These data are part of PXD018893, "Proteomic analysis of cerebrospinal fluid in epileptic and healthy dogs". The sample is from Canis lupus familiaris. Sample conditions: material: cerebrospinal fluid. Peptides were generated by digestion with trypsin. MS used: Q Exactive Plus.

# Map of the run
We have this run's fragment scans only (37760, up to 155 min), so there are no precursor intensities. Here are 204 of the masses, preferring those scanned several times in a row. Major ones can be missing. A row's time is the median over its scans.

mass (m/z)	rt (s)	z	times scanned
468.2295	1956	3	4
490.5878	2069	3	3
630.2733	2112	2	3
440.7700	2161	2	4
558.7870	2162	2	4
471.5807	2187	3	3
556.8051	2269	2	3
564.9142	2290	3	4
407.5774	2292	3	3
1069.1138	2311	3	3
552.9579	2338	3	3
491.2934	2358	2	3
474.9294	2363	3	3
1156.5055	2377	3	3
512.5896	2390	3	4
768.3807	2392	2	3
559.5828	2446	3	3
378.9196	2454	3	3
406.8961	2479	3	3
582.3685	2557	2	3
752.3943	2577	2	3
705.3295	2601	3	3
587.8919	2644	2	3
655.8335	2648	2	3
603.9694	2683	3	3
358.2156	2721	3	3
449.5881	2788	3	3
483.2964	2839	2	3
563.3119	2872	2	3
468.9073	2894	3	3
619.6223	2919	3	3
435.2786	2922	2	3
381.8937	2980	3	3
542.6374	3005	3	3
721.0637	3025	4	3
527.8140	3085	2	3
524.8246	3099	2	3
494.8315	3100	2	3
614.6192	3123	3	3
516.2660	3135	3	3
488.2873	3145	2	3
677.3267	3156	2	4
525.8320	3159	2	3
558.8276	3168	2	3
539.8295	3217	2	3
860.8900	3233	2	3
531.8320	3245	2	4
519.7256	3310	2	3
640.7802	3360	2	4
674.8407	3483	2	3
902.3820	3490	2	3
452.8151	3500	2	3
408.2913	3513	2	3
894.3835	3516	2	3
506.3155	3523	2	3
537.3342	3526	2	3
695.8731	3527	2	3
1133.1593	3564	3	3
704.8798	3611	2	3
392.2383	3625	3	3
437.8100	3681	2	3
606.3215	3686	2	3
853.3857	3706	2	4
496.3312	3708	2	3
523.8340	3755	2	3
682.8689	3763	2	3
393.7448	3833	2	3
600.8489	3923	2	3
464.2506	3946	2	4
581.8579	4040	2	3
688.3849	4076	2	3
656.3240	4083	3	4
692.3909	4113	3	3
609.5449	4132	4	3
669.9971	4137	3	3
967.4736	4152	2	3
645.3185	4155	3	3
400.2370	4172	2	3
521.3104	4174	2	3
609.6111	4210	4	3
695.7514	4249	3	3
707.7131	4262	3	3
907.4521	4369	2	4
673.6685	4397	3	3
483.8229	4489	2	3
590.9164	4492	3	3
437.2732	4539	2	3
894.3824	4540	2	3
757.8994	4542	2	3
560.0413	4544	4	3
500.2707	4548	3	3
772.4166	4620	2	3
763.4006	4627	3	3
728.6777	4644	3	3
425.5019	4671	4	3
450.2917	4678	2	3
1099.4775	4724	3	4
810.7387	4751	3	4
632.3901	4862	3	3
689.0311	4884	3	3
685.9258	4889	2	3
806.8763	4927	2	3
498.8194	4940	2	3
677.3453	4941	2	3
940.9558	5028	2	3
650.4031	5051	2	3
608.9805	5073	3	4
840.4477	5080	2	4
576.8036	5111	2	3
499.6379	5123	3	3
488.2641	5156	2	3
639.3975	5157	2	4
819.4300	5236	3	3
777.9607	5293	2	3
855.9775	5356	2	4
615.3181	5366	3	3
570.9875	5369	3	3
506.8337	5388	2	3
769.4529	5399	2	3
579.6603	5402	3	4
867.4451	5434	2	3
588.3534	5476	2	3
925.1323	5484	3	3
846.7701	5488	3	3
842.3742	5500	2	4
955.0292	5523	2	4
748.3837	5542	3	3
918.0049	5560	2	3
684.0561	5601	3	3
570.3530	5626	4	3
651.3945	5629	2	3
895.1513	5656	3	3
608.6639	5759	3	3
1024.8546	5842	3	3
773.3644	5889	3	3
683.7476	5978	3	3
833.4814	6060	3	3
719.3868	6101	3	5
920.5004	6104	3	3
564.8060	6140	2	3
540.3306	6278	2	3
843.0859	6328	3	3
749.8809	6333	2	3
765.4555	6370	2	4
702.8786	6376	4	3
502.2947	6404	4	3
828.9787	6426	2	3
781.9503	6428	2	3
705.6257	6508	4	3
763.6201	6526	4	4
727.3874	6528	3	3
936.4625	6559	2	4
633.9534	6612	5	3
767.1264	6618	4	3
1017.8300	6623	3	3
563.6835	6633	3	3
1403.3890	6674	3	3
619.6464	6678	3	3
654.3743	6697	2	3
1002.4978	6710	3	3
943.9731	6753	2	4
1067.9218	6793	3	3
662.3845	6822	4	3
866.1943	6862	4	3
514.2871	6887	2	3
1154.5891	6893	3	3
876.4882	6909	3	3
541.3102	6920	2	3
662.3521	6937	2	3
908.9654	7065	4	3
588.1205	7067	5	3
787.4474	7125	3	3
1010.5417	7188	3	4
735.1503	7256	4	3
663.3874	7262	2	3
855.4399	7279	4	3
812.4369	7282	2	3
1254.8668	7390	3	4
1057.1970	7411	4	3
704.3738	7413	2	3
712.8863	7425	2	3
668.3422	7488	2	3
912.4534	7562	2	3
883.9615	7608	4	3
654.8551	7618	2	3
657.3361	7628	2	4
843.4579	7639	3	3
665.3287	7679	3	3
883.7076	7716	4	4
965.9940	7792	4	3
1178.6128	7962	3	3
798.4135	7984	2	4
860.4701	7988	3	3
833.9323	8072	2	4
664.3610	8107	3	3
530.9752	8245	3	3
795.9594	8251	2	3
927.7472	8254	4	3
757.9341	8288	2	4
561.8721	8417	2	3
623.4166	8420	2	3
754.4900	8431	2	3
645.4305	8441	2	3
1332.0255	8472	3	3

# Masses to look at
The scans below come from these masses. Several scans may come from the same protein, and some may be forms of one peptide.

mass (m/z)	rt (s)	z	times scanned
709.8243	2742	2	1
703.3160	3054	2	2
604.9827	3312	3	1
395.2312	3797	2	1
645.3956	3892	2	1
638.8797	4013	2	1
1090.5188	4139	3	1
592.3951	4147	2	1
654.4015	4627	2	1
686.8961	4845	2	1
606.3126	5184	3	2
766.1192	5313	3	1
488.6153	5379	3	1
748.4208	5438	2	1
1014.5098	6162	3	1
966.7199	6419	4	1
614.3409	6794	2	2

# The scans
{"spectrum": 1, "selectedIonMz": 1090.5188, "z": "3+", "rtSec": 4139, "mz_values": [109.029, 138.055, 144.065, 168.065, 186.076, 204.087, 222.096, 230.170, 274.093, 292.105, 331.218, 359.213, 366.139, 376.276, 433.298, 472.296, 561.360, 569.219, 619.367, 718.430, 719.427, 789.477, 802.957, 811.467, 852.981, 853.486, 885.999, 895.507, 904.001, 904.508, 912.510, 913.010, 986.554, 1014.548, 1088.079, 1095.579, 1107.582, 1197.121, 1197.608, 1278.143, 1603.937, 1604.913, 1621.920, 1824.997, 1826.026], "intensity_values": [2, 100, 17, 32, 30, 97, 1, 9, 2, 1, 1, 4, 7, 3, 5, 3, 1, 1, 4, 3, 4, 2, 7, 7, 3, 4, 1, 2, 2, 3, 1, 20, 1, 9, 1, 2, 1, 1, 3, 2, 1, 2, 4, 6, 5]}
Proposed peptide: (tmt)-EIFVANGTQGK(tmt), glycosylated (about 1648 Da of glycan, composition uncertain)
Confidence: 90%
Runners-up: nothing close
Protein: Myelin protein zero like 1 (A0A8C0PVU7)
Assignments:
138.055 → HexNAc fragment oxonium
144.065 → HexNAc fragment oxonium
168.065 → HexNAc-2H2O oxonium
186.076 → HexNAc-H2O oxonium
204.087 → HexNAc oxonium
230.170 → cleaved tag
331.218 → a1
359.213 → b1
366.139 → HexHexNAc oxonium
376.276 → y1
433.298 → y2
472.296 → b2
561.360 → y3
619.367 → b3
718.430 → b4
719.427 → y5
789.477 → b5
811.467 → Y0^2
904.508 → y7
913.010 → Y1^2
986.554 → y8-NH3
1014.548 → Y2^2
1095.579 → Y3^2

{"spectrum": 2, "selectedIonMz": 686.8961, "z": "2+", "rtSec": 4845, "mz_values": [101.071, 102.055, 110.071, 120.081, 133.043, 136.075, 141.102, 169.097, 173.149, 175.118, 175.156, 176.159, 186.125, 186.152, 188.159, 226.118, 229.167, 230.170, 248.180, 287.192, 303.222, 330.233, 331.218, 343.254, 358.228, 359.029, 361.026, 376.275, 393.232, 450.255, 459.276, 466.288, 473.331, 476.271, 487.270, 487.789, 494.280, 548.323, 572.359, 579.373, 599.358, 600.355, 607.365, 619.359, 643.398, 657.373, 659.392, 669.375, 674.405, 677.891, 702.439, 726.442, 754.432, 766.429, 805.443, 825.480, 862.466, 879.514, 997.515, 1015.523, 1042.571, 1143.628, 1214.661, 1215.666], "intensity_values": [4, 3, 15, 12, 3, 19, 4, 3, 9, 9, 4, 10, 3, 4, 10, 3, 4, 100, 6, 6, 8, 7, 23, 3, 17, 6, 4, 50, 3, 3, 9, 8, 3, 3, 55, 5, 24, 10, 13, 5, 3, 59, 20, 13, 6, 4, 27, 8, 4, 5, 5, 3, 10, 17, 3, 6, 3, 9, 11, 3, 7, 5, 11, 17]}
Proposed peptide: (tmt)-TYIFAGDK(tmt)
Confidence: 99%
Runners-up: nothing close
Protein: 72 kDa type IV collagenase (A0A8C0S3U9)
Assignments:
120.081 → immonium F
136.075 → immonium Y
230.170 → cleaved tag
303.222 → a1
331.218 → b1
376.275 → y1
466.288 → a2
476.271 → b2-H2O
494.280 → b2
548.323 → y3
579.373 → a3
607.365 → b3
619.359 → y4
677.891 → precursor-H2O^2
726.442 → a4
754.432 → b4
766.429 → y5
879.514 → y6
997.515 → b7
1042.571 → y7

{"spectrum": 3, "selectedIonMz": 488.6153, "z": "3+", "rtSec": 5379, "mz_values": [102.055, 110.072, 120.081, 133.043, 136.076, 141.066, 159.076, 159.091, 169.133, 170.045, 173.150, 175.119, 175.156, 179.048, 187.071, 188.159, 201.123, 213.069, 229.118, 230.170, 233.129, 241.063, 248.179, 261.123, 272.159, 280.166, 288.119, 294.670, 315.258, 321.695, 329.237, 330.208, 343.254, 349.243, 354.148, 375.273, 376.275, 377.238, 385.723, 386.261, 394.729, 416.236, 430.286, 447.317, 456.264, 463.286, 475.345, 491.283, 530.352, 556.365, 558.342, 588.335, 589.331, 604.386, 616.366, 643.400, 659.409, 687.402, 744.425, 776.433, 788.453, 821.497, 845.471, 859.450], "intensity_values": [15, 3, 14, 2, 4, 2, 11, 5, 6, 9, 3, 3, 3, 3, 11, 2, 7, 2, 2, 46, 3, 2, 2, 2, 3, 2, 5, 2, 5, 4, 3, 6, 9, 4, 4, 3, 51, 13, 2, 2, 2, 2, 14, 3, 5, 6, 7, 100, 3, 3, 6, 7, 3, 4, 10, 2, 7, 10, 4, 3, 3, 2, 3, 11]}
Proposed peptide: (tmt)-ISWAGDLDK(tmt) isolated at M+1
Confidence: 99%
Runners-up: nothing close
Protein: Myelin protein zero like 1 (A0A8C0PVU7)
Assignments:
159.091 → immonium W
230.170 → cleaved tag
315.258 → a1
343.254 → b1
376.275 → y1
430.286 → b2
604.386 → y3
616.366 → b3
659.409 → a4
687.402 → b4
744.425 → b5
776.433 → y5
859.450 → b6

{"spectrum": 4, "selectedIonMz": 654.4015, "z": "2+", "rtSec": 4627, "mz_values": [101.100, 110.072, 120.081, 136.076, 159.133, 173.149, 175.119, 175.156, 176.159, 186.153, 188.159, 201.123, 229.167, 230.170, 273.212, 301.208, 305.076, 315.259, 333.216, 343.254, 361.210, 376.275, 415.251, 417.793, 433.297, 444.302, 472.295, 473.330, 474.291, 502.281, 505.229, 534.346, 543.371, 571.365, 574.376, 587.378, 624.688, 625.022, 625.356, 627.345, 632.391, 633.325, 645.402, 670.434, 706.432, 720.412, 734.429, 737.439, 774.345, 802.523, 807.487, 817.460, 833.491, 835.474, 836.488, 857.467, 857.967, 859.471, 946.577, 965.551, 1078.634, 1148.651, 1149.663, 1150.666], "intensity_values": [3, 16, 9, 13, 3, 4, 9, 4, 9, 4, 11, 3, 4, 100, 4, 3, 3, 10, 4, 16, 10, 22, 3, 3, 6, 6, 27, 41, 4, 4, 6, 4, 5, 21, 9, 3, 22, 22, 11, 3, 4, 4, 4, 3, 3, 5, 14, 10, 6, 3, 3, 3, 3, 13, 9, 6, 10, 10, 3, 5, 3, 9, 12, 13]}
Proposed peptide: (tmt)-LEVYTPK(tmt)
Confidence: 99%
Runners-up: nothing close
Protein: Myelin protein zero like 1 (A0A8C0PVU7)
Assignments:
136.076 → immonium Y
230.170 → cleaved tag
315.259 → a1
343.254 → b1
376.275 → y1
444.302 → a2
472.295 → b2
473.330 → y2
543.371 → a3
571.365 → b3
574.376 → y3
645.402 → precursor-H2O^2
706.432 → a4
720.412 → y4-NH3
734.429 → b4
737.439 → y4
807.487 → a5
817.460 → b5-H2O
835.474 → b5
965.551 → y6

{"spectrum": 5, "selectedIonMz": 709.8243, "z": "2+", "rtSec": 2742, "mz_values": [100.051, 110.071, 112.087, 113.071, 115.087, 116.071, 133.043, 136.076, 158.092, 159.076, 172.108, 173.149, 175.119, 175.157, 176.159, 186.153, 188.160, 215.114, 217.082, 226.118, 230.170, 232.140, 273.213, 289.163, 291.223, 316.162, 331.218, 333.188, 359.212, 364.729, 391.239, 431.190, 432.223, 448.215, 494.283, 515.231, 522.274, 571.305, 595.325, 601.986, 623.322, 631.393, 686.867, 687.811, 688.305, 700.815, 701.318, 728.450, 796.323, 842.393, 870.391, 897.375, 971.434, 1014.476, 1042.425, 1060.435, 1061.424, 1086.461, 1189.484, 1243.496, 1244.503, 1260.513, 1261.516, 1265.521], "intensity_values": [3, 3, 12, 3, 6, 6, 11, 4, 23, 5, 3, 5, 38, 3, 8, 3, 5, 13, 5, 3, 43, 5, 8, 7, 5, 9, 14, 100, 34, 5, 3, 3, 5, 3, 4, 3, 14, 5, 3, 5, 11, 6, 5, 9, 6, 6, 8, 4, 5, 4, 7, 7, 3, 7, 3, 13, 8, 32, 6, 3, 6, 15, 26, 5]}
Proposed peptide: (tmt)-EYTSC(cam)TDTGR
Confidence: 99%
Runners-up: nothing close
Protein: 72 kDa type IV collagenase (A0A8C0S3U9)
Assignments:
112.087 → immonium R-NH3
133.043 → immonium C(cam)
136.076 → immonium Y
158.092 → y1-NH3
159.076 → int. TG
175.119 → y1
215.114 → y2-NH3
217.082 → int. TD
230.170 → cleaved tag
232.140 → y2
316.162 → y3-NH3
331.218 → a1
333.188 → y3
359.212 → b1
431.190 → y4-NH3
448.215 → y4
494.283 → a2
522.274 → b2
595.325 → a3
623.322 → b3
700.815 → precursor-H2O^2
701.318 → precursor-H2O^2+i
796.323 → y7
842.393 → a5
870.391 → b5
897.375 → y8
971.434 → b6
1042.425 → y9-H2O
1060.435 → y9
1086.461 → b7

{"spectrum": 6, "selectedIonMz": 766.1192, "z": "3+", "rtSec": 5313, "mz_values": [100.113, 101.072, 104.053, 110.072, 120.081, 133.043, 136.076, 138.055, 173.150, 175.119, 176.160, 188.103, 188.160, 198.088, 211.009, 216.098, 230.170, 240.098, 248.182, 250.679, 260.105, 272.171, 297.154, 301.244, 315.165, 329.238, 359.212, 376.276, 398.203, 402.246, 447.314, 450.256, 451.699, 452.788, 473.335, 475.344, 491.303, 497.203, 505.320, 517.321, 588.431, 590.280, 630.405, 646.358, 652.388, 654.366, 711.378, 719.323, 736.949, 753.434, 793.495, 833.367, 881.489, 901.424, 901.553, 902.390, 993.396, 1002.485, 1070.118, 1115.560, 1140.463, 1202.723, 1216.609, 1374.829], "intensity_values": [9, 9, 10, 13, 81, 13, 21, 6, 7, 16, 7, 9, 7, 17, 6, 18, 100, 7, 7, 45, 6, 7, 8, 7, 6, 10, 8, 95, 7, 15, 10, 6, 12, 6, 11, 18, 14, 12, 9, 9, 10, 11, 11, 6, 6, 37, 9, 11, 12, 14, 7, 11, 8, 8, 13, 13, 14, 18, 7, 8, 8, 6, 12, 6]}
Proposed peptide: (tmt)-GYPK(tmt)PLTSLGLPPDVQR
Confidence: 90%
Runners-up: nothing close
Protein: 72 kDa type IV collagenase (A0A8C0S3U9)
Assignments:
101.072 → immonium Q
136.076 → immonium Y
175.119 → y1
230.170 → cleaved tag
402.246 → y3
450.256 → b2
452.788 → b4^2
711.378 → y6
736.949 → b10^2
793.495 → b11^2
881.489 → y8

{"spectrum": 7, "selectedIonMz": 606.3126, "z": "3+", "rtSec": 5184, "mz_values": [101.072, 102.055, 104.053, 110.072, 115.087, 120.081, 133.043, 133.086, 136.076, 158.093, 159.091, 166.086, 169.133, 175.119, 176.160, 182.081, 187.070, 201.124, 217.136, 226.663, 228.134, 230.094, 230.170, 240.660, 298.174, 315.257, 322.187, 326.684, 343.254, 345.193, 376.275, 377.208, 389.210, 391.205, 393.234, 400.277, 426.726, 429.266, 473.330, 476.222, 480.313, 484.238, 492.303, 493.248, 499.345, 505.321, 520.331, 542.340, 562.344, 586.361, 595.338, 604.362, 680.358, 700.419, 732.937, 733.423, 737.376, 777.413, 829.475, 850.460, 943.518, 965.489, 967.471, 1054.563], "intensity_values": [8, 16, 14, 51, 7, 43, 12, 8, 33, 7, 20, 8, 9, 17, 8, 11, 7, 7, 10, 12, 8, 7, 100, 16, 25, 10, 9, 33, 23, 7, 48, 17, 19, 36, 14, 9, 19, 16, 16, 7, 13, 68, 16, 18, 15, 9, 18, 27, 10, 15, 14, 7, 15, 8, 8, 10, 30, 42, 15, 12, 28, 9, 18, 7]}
Proposed peptide: (tmt)-IHDGEADIMINFGR
Confidence: 99%
Runners-up: nothing close
Protein: 72 kDa type IV collagenase (A0A8C0S3U9)
Assignments:
102.055 → immonium E
104.053 → immonium M
110.072 → immonium H
120.081 → immonium F
158.093 → y1-NH3
175.119 → y1
187.070 → int. GE
228.134 → int. IN
230.170 → cleaved tag
240.660 → b2^2
298.174 → b3^2
315.257 → a1
326.684 → b4^2
343.254 → b1
391.205 → b5^2
426.726 → b6^2
476.222 → y4-NH3
480.313 → b2
484.238 → b7^2
493.248 → y4
595.338 → b3
737.376 → y6
850.460 → y7
965.489 → y8
967.471 → b7
Likely interfering peptide: (tmt)-GLVSWGNVPC(cam)GSK(tmt) [z=3] - y1 376.275, b2 400.277, b3 499.345, y3 520.331, y4 680.358, y5 777.413, b6 829.475, b7 943.518

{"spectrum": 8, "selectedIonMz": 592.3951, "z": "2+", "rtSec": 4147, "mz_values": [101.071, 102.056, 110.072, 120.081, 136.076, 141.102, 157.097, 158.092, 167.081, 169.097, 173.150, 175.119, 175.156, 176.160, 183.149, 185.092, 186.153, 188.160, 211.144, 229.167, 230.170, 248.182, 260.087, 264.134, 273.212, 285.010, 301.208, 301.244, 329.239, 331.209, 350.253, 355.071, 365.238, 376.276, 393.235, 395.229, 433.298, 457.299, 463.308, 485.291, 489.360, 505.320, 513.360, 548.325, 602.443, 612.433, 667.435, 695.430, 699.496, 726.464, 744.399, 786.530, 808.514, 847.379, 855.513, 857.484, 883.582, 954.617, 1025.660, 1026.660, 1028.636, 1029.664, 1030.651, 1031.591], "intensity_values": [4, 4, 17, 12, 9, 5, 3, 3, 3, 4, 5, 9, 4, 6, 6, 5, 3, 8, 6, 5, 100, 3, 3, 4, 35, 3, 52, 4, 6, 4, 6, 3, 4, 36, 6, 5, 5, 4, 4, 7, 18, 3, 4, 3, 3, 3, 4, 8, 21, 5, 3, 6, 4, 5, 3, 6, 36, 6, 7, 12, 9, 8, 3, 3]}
Proposed peptide: (tmt)-APSPIIK(tmt)
Confidence: 99%
Runners-up: nothing close
Protein: 72 kDa type IV collagenase (A0A8C0S3U9)
Assignments:
230.170 → cleaved tag
273.212 → a1
301.208 → b1
350.253 → y4^2
376.276 → y1
395.229 → int. PSPI
457.299 → a3
485.291 → b3
489.360 → y2
602.443 → y3
667.435 → a5
695.430 → b5
699.496 → y4
786.530 → y5
808.514 → b6
883.582 → y6

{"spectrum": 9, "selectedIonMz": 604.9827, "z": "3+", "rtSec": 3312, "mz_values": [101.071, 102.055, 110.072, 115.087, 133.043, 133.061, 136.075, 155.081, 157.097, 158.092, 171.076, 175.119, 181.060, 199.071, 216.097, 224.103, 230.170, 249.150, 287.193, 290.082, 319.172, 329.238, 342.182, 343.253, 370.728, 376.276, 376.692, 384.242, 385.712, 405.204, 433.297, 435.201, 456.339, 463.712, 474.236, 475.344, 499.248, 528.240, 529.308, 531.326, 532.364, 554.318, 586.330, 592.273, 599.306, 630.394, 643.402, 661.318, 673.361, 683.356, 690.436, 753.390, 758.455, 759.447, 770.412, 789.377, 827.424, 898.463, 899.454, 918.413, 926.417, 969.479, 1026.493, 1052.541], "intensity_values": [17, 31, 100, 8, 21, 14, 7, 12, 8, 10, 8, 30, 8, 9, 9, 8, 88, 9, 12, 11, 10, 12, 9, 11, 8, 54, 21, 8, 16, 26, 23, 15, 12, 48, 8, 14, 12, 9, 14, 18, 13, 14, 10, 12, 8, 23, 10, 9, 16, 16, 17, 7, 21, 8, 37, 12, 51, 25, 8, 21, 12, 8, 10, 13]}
Proposed peptide: (tmt)-VC(cam)DGQEHQVAVSVR
Confidence: 85%
Runners-up: nothing close
Protein: Growth arrest-specific protein 6 (GAS6, A0A8P0NVP4)
Assignments:
101.071 → immonium Q
102.055 → immonium E
110.072 → immonium H
133.043 → immonium C(cam)
158.092 → y1-NH3
175.119 → y1
230.170 → cleaved tag
329.238 → b1
370.728 → y7-H2O^2
528.240 → b7^2
531.326 → y5
592.273 → b8^2
599.306 → precursor-NH3^3
630.394 → y6
661.318 → b4
758.455 → y7
789.377 → b5
918.413 → b6

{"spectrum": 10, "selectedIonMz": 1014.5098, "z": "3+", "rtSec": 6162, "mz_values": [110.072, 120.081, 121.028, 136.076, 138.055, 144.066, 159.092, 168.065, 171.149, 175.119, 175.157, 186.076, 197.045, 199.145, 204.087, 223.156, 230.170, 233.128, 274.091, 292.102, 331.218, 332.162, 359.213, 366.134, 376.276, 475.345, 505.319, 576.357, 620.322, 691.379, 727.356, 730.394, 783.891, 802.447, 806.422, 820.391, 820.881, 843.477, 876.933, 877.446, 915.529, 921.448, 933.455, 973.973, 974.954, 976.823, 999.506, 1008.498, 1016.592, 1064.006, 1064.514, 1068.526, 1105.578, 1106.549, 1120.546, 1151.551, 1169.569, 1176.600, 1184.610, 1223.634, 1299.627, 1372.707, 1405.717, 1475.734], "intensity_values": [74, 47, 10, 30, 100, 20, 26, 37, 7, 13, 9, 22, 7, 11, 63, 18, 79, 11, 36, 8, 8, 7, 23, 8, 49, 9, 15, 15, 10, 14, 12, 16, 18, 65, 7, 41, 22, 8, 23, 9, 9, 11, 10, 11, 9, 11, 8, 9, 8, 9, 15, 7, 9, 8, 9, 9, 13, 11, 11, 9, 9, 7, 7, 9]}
Proposed peptide: (tmt)-DASINIENMQFIHN(deam)GTYIC(cam)DVK(tmt)
Confidence: 50%
Runners-up: nothing close
Protein: Myelin protein zero like 1 (A0A8C0PVU7), if the peptide is right
Assignments:
110.072 → immonium H
120.081 → immonium F
136.076 → immonium Y
230.170 → cleaved tag
376.276 → y1
475.345 → y2
730.394 → b5
843.477 → b6
1008.498 → b16^2
1184.610 → y8

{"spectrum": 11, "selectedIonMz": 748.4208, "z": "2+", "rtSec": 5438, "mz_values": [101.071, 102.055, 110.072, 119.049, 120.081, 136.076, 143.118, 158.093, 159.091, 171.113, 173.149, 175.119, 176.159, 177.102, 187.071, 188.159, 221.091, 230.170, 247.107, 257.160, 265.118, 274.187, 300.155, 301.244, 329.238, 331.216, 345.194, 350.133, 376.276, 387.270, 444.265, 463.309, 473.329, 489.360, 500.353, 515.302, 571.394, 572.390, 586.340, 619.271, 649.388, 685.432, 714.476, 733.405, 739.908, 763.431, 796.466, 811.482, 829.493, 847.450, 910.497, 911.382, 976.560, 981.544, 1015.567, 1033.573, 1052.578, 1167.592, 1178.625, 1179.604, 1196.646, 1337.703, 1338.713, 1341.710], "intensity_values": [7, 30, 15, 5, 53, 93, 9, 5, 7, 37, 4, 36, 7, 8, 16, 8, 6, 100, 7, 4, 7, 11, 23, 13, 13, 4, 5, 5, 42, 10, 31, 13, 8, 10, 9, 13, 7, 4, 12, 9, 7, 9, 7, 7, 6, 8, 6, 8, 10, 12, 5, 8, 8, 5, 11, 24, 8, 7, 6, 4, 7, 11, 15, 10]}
Proposed peptide: (tmt)-VDAAFNWSK(tmt)
Confidence: 99%
Runners-up: nothing close
Protein: 72 kDa type IV collagenase (A0A8C0S3U9)
Assignments:
120.081 → immonium F
159.091 → immonium W
230.170 → cleaved tag
301.244 → a1
329.238 → b1
376.276 → y1
444.265 → b2
463.309 → y2
515.302 → b3
586.340 → b4
649.388 → y3
733.405 → b5
739.908 → precursor-NH3^2
763.431 → y4
847.450 → b6
910.497 → y5
981.544 → y6
1052.578 → y7
1167.592 → y8

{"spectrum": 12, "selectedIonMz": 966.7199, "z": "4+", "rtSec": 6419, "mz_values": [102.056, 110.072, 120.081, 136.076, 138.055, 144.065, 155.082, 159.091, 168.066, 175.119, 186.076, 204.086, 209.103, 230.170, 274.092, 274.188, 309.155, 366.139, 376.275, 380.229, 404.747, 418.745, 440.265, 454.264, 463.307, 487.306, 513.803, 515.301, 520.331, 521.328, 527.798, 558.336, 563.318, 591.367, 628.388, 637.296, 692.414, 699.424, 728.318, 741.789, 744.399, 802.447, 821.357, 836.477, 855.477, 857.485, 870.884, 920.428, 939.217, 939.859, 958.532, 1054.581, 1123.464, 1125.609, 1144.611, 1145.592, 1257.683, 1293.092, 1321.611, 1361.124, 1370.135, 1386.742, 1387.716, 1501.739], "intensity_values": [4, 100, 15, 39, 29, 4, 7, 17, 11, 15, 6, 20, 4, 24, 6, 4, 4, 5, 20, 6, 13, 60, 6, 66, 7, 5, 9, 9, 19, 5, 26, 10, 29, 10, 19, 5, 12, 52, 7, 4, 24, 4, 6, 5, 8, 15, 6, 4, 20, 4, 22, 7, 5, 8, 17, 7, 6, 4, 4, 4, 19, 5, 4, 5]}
Proposed peptide: (tmt)-DGLLAHAFAPGPGVGGDSHFDDDELWTLGEGQVVR
Confidence: 90%
Runners-up: nothing close
Protein: 72 kDa type IV collagenase (A0A8C0S3U9)
Assignments:
102.056 → immonium E
110.072 → immonium H
120.081 → immonium F
155.082 → int. PG
159.091 → immonium W
175.119 → y1
209.103 → int. AH
230.170 → cleaved tag
274.188 → y2
309.155 → int. PGPG
418.745 → b6^2
454.264 → b7^2
487.306 → a3
515.301 → b3
527.798 → b8^2
558.336 → y5
563.318 → b9^2
628.388 → b4
699.424 → b5
744.399 → y7
836.477 → b6
857.485 → y8
958.532 → y9
1054.581 → b8
1144.611 → y10
1293.092 → y24^2
1321.611 → y25^2
1361.124 → y26-H2O^2
1370.135 → y26^2
1386.742 → y12

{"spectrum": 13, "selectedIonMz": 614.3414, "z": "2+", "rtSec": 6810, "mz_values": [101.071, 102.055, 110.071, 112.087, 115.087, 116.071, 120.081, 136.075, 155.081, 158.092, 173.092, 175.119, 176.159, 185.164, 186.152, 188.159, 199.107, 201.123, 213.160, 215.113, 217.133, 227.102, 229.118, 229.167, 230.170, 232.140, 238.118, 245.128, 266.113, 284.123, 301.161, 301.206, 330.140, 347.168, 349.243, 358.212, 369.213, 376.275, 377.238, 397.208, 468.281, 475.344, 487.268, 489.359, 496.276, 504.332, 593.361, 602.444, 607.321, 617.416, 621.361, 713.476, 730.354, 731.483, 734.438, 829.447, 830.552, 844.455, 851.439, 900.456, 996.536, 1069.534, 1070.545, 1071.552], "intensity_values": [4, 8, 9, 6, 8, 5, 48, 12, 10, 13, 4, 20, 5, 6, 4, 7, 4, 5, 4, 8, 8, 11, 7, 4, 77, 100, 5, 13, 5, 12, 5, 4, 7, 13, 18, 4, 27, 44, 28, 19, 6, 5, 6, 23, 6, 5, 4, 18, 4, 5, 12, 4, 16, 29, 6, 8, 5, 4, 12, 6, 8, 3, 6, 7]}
Proposed peptide: (tmt)-FPFLFN(deam)GR
Confidence: 99%
Runners-up: nothing close
Protein: 72 kDa type IV collagenase (A0A8C0S3U9)
Assignments:
112.087 → immonium R-NH3
120.081 → immonium F
158.092 → y1-NH3
175.119 → y1
215.113 → y2-NH3
230.170 → cleaved tag
232.140 → y2
330.140 → y3-NH3
347.168 → y3
349.243 → a1
358.212 → int. PFL
377.238 → b1
593.361 → a3
607.321 → y5
621.361 → b3
734.438 → b4
851.439 → y7
996.536 → b6

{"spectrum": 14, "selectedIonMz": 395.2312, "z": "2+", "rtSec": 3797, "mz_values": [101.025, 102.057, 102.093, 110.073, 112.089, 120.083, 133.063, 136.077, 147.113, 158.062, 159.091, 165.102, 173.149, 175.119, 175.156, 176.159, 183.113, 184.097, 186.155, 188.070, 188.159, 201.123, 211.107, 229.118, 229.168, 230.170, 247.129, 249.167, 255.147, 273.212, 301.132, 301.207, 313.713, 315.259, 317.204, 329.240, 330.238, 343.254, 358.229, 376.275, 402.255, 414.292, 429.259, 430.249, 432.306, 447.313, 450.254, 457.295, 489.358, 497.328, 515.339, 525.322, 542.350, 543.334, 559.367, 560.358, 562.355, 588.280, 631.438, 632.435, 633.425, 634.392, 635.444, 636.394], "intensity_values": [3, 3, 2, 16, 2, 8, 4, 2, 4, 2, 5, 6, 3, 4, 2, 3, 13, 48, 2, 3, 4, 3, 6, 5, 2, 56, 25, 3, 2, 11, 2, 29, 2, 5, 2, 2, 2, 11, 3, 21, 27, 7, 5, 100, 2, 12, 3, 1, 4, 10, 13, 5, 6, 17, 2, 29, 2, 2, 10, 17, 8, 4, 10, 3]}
Proposed peptide: unidentified

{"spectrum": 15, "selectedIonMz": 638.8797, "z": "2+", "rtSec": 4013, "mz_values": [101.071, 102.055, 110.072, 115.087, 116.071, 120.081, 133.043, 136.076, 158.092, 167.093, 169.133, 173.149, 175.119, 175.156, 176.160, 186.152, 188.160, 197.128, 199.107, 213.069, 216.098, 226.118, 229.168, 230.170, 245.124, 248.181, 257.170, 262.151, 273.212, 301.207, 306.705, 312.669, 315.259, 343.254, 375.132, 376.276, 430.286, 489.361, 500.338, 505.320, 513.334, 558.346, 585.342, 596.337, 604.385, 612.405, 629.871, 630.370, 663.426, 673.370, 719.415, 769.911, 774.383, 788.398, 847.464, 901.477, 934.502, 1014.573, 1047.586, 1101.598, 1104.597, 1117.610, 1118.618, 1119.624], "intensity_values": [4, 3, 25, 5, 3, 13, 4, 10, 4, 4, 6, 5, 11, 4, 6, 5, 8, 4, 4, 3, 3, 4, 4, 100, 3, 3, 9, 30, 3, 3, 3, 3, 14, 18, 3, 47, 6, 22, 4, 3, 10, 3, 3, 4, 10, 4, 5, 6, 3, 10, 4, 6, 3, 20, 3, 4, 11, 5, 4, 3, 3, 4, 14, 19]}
Proposed peptide: (tmt)-LSQDDIK(tmt)
Confidence: 99%
Runners-up: nothing close
Protein: 72 kDa type IV collagenase (A0A8C0S3U9)
Assignments:
101.071 → immonium Q
230.170 → cleaved tag
315.259 → a1
343.254 → b1
376.276 → y1
430.286 → b2
489.361 → y2
558.346 → b3
604.385 → y3
629.871 → precursor-H2O^2
630.370 → precursor-NH3^2
673.370 → b4
719.415 → y4
788.398 → b5
847.464 → y5
901.477 → b6
934.502 → y6

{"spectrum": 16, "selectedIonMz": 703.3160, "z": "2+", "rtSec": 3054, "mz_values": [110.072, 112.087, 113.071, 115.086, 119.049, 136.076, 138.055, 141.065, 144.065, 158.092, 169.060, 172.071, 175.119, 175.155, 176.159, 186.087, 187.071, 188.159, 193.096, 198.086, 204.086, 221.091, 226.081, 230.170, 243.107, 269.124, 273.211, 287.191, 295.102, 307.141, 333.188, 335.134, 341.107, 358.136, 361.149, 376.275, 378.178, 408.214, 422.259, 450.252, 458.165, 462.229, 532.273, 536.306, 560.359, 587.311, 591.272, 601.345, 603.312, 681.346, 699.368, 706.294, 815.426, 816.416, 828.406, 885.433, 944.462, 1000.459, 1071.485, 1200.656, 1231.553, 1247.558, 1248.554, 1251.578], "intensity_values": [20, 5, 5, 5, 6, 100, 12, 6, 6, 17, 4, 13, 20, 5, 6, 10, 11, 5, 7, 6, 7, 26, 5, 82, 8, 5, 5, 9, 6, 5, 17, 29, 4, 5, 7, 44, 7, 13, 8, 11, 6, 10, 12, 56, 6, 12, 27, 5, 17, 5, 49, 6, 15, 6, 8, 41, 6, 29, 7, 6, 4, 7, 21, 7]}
Proposed peptide: YGNADGEYC(cam)K(tmt)
Confidence: 99%
Runners-up: nothing close
Protein: 72 kDa type IV collagenase (A0A8C0S3U9)
Assignments:
136.076 → immonium Y
158.092 → int. NA-CO
172.071 → int. GN
186.087 → int. NA
187.071 → int. AD
193.096 → a2
221.091 → b2
230.170 → cleaved tag
243.107 → int. GNA
307.141 → a3
335.134 → b3
358.136 → int. GNAD
376.275 → y1
536.306 → y2
699.368 → y3
828.406 → y4
885.433 → y5
1000.459 → y6

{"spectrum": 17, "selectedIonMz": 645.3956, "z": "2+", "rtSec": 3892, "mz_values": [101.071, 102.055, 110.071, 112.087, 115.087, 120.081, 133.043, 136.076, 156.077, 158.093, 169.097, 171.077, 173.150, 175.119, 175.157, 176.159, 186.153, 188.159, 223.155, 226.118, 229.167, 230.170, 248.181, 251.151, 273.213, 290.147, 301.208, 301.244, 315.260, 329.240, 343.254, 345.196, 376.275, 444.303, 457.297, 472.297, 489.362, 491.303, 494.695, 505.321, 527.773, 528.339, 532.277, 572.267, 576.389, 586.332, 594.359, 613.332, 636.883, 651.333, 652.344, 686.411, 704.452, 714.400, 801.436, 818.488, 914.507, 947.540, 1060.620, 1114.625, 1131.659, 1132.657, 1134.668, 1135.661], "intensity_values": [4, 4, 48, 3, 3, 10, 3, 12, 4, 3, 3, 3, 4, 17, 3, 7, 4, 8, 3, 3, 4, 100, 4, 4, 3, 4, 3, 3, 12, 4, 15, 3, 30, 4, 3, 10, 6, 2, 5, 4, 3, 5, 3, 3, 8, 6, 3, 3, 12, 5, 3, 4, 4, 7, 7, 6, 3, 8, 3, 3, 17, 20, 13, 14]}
Proposed peptide: (tmt)-LENQSLK(tmt)
Confidence: 98%
Runners-up: nothing close
Protein: 72 kDa type IV collagenase (A0A8C0S3U9)
Assignments:
101.071 → immonium Q
102.055 → immonium E
230.170 → cleaved tag
315.260 → a1
343.254 → b1
376.275 → y1
444.303 → a2
472.297 → b2
489.362 → y2
576.389 → y3
586.332 → b3
636.883 → precursor-NH3^2
704.452 → y4
714.400 → b4
801.436 → b5
818.488 → y5
914.507 → b6
947.540 → y6

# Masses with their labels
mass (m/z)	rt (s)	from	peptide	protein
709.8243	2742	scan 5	(tmt)-EYTSC(cam)TDTGR	72 kDa type IV collagenase (A0A8C0S3U9)
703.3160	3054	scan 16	YGNADGEYC(cam)K(tmt)	72 kDa type IV collagenase (A0A8C0S3U9)
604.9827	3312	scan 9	(tmt)-VC(cam)DGQEHQVAVSVR	GAS6
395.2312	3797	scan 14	unlabelled	-
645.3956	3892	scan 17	(tmt)-LENQSLK(tmt)	72 kDa type IV collagenase (A0A8C0S3U9)
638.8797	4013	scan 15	(tmt)-LSQDDIK(tmt)	72 kDa type IV collagenase (A0A8C0S3U9)
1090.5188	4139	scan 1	(tmt)-EIFVANGTQGK(tmt) plus an N-glycan near 1648 Da; its composition is open	Myelin protein zero like 1 (A0A8C0PVU7)
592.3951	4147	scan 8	(tmt)-APSPIIK(tmt)	72 kDa type IV collagenase (A0A8C0S3U9)
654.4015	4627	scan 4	(tmt)-LEVYTPK(tmt)	Myelin protein zero like 1 (A0A8C0PVU7)
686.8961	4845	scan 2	(tmt)-TYIFAGDK(tmt)	72 kDa type IV collagenase (A0A8C0S3U9)
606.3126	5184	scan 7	(tmt)-IHDGEADIMINFGR	72 kDa type IV collagenase (A0A8C0S3U9)
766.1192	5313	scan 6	(tmt)-GYPK(tmt)PLTSLGLPPDVQR	72 kDa type IV collagenase (A0A8C0S3U9)
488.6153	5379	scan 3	(tmt)-ISWAGDLDK(tmt) isolated at M+1	Myelin protein zero like 1 (A0A8C0PVU7)
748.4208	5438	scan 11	(tmt)-VDAAFNWSK(tmt)	72 kDa type IV collagenase (A0A8C0S3U9)
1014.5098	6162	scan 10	(tmt)-DASINIENMQFIHN(deam)GTYIC(cam)DVK(tmt) (uncertain)	Myelin protein zero like 1 (A0A8C0PVU7), if the peptide is right
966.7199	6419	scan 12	(tmt)-DGLLAHAFAPGPGVGGDSHFDDDELWTLGEGQVVR	72 kDa type IV collagenase (A0A8C0S3U9)
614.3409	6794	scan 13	(tmt)-FPFLFN(deam)GR	72 kDa type IV collagenase (A0A8C0S3U9)

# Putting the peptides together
- Scans 1, 3 and 4: 3 peptides of Myelin protein zero like 1 (A0A8C0PVU7). These scans cover residues 38-55 and 107-115 of its 282 residues. Scan 10 may belong here too.
- Scans 2, 5, 6, 7, 8, 11, 12, 13, 15, 16 and 17: 11 peptides of 72 kDa type IV collagenase (A0A8C0S3U9). These scans cover residues 315-321, 447-460, 473-507, 510-537, 718-724, 836-861, 865-872 and 925-931 of its 945 residues.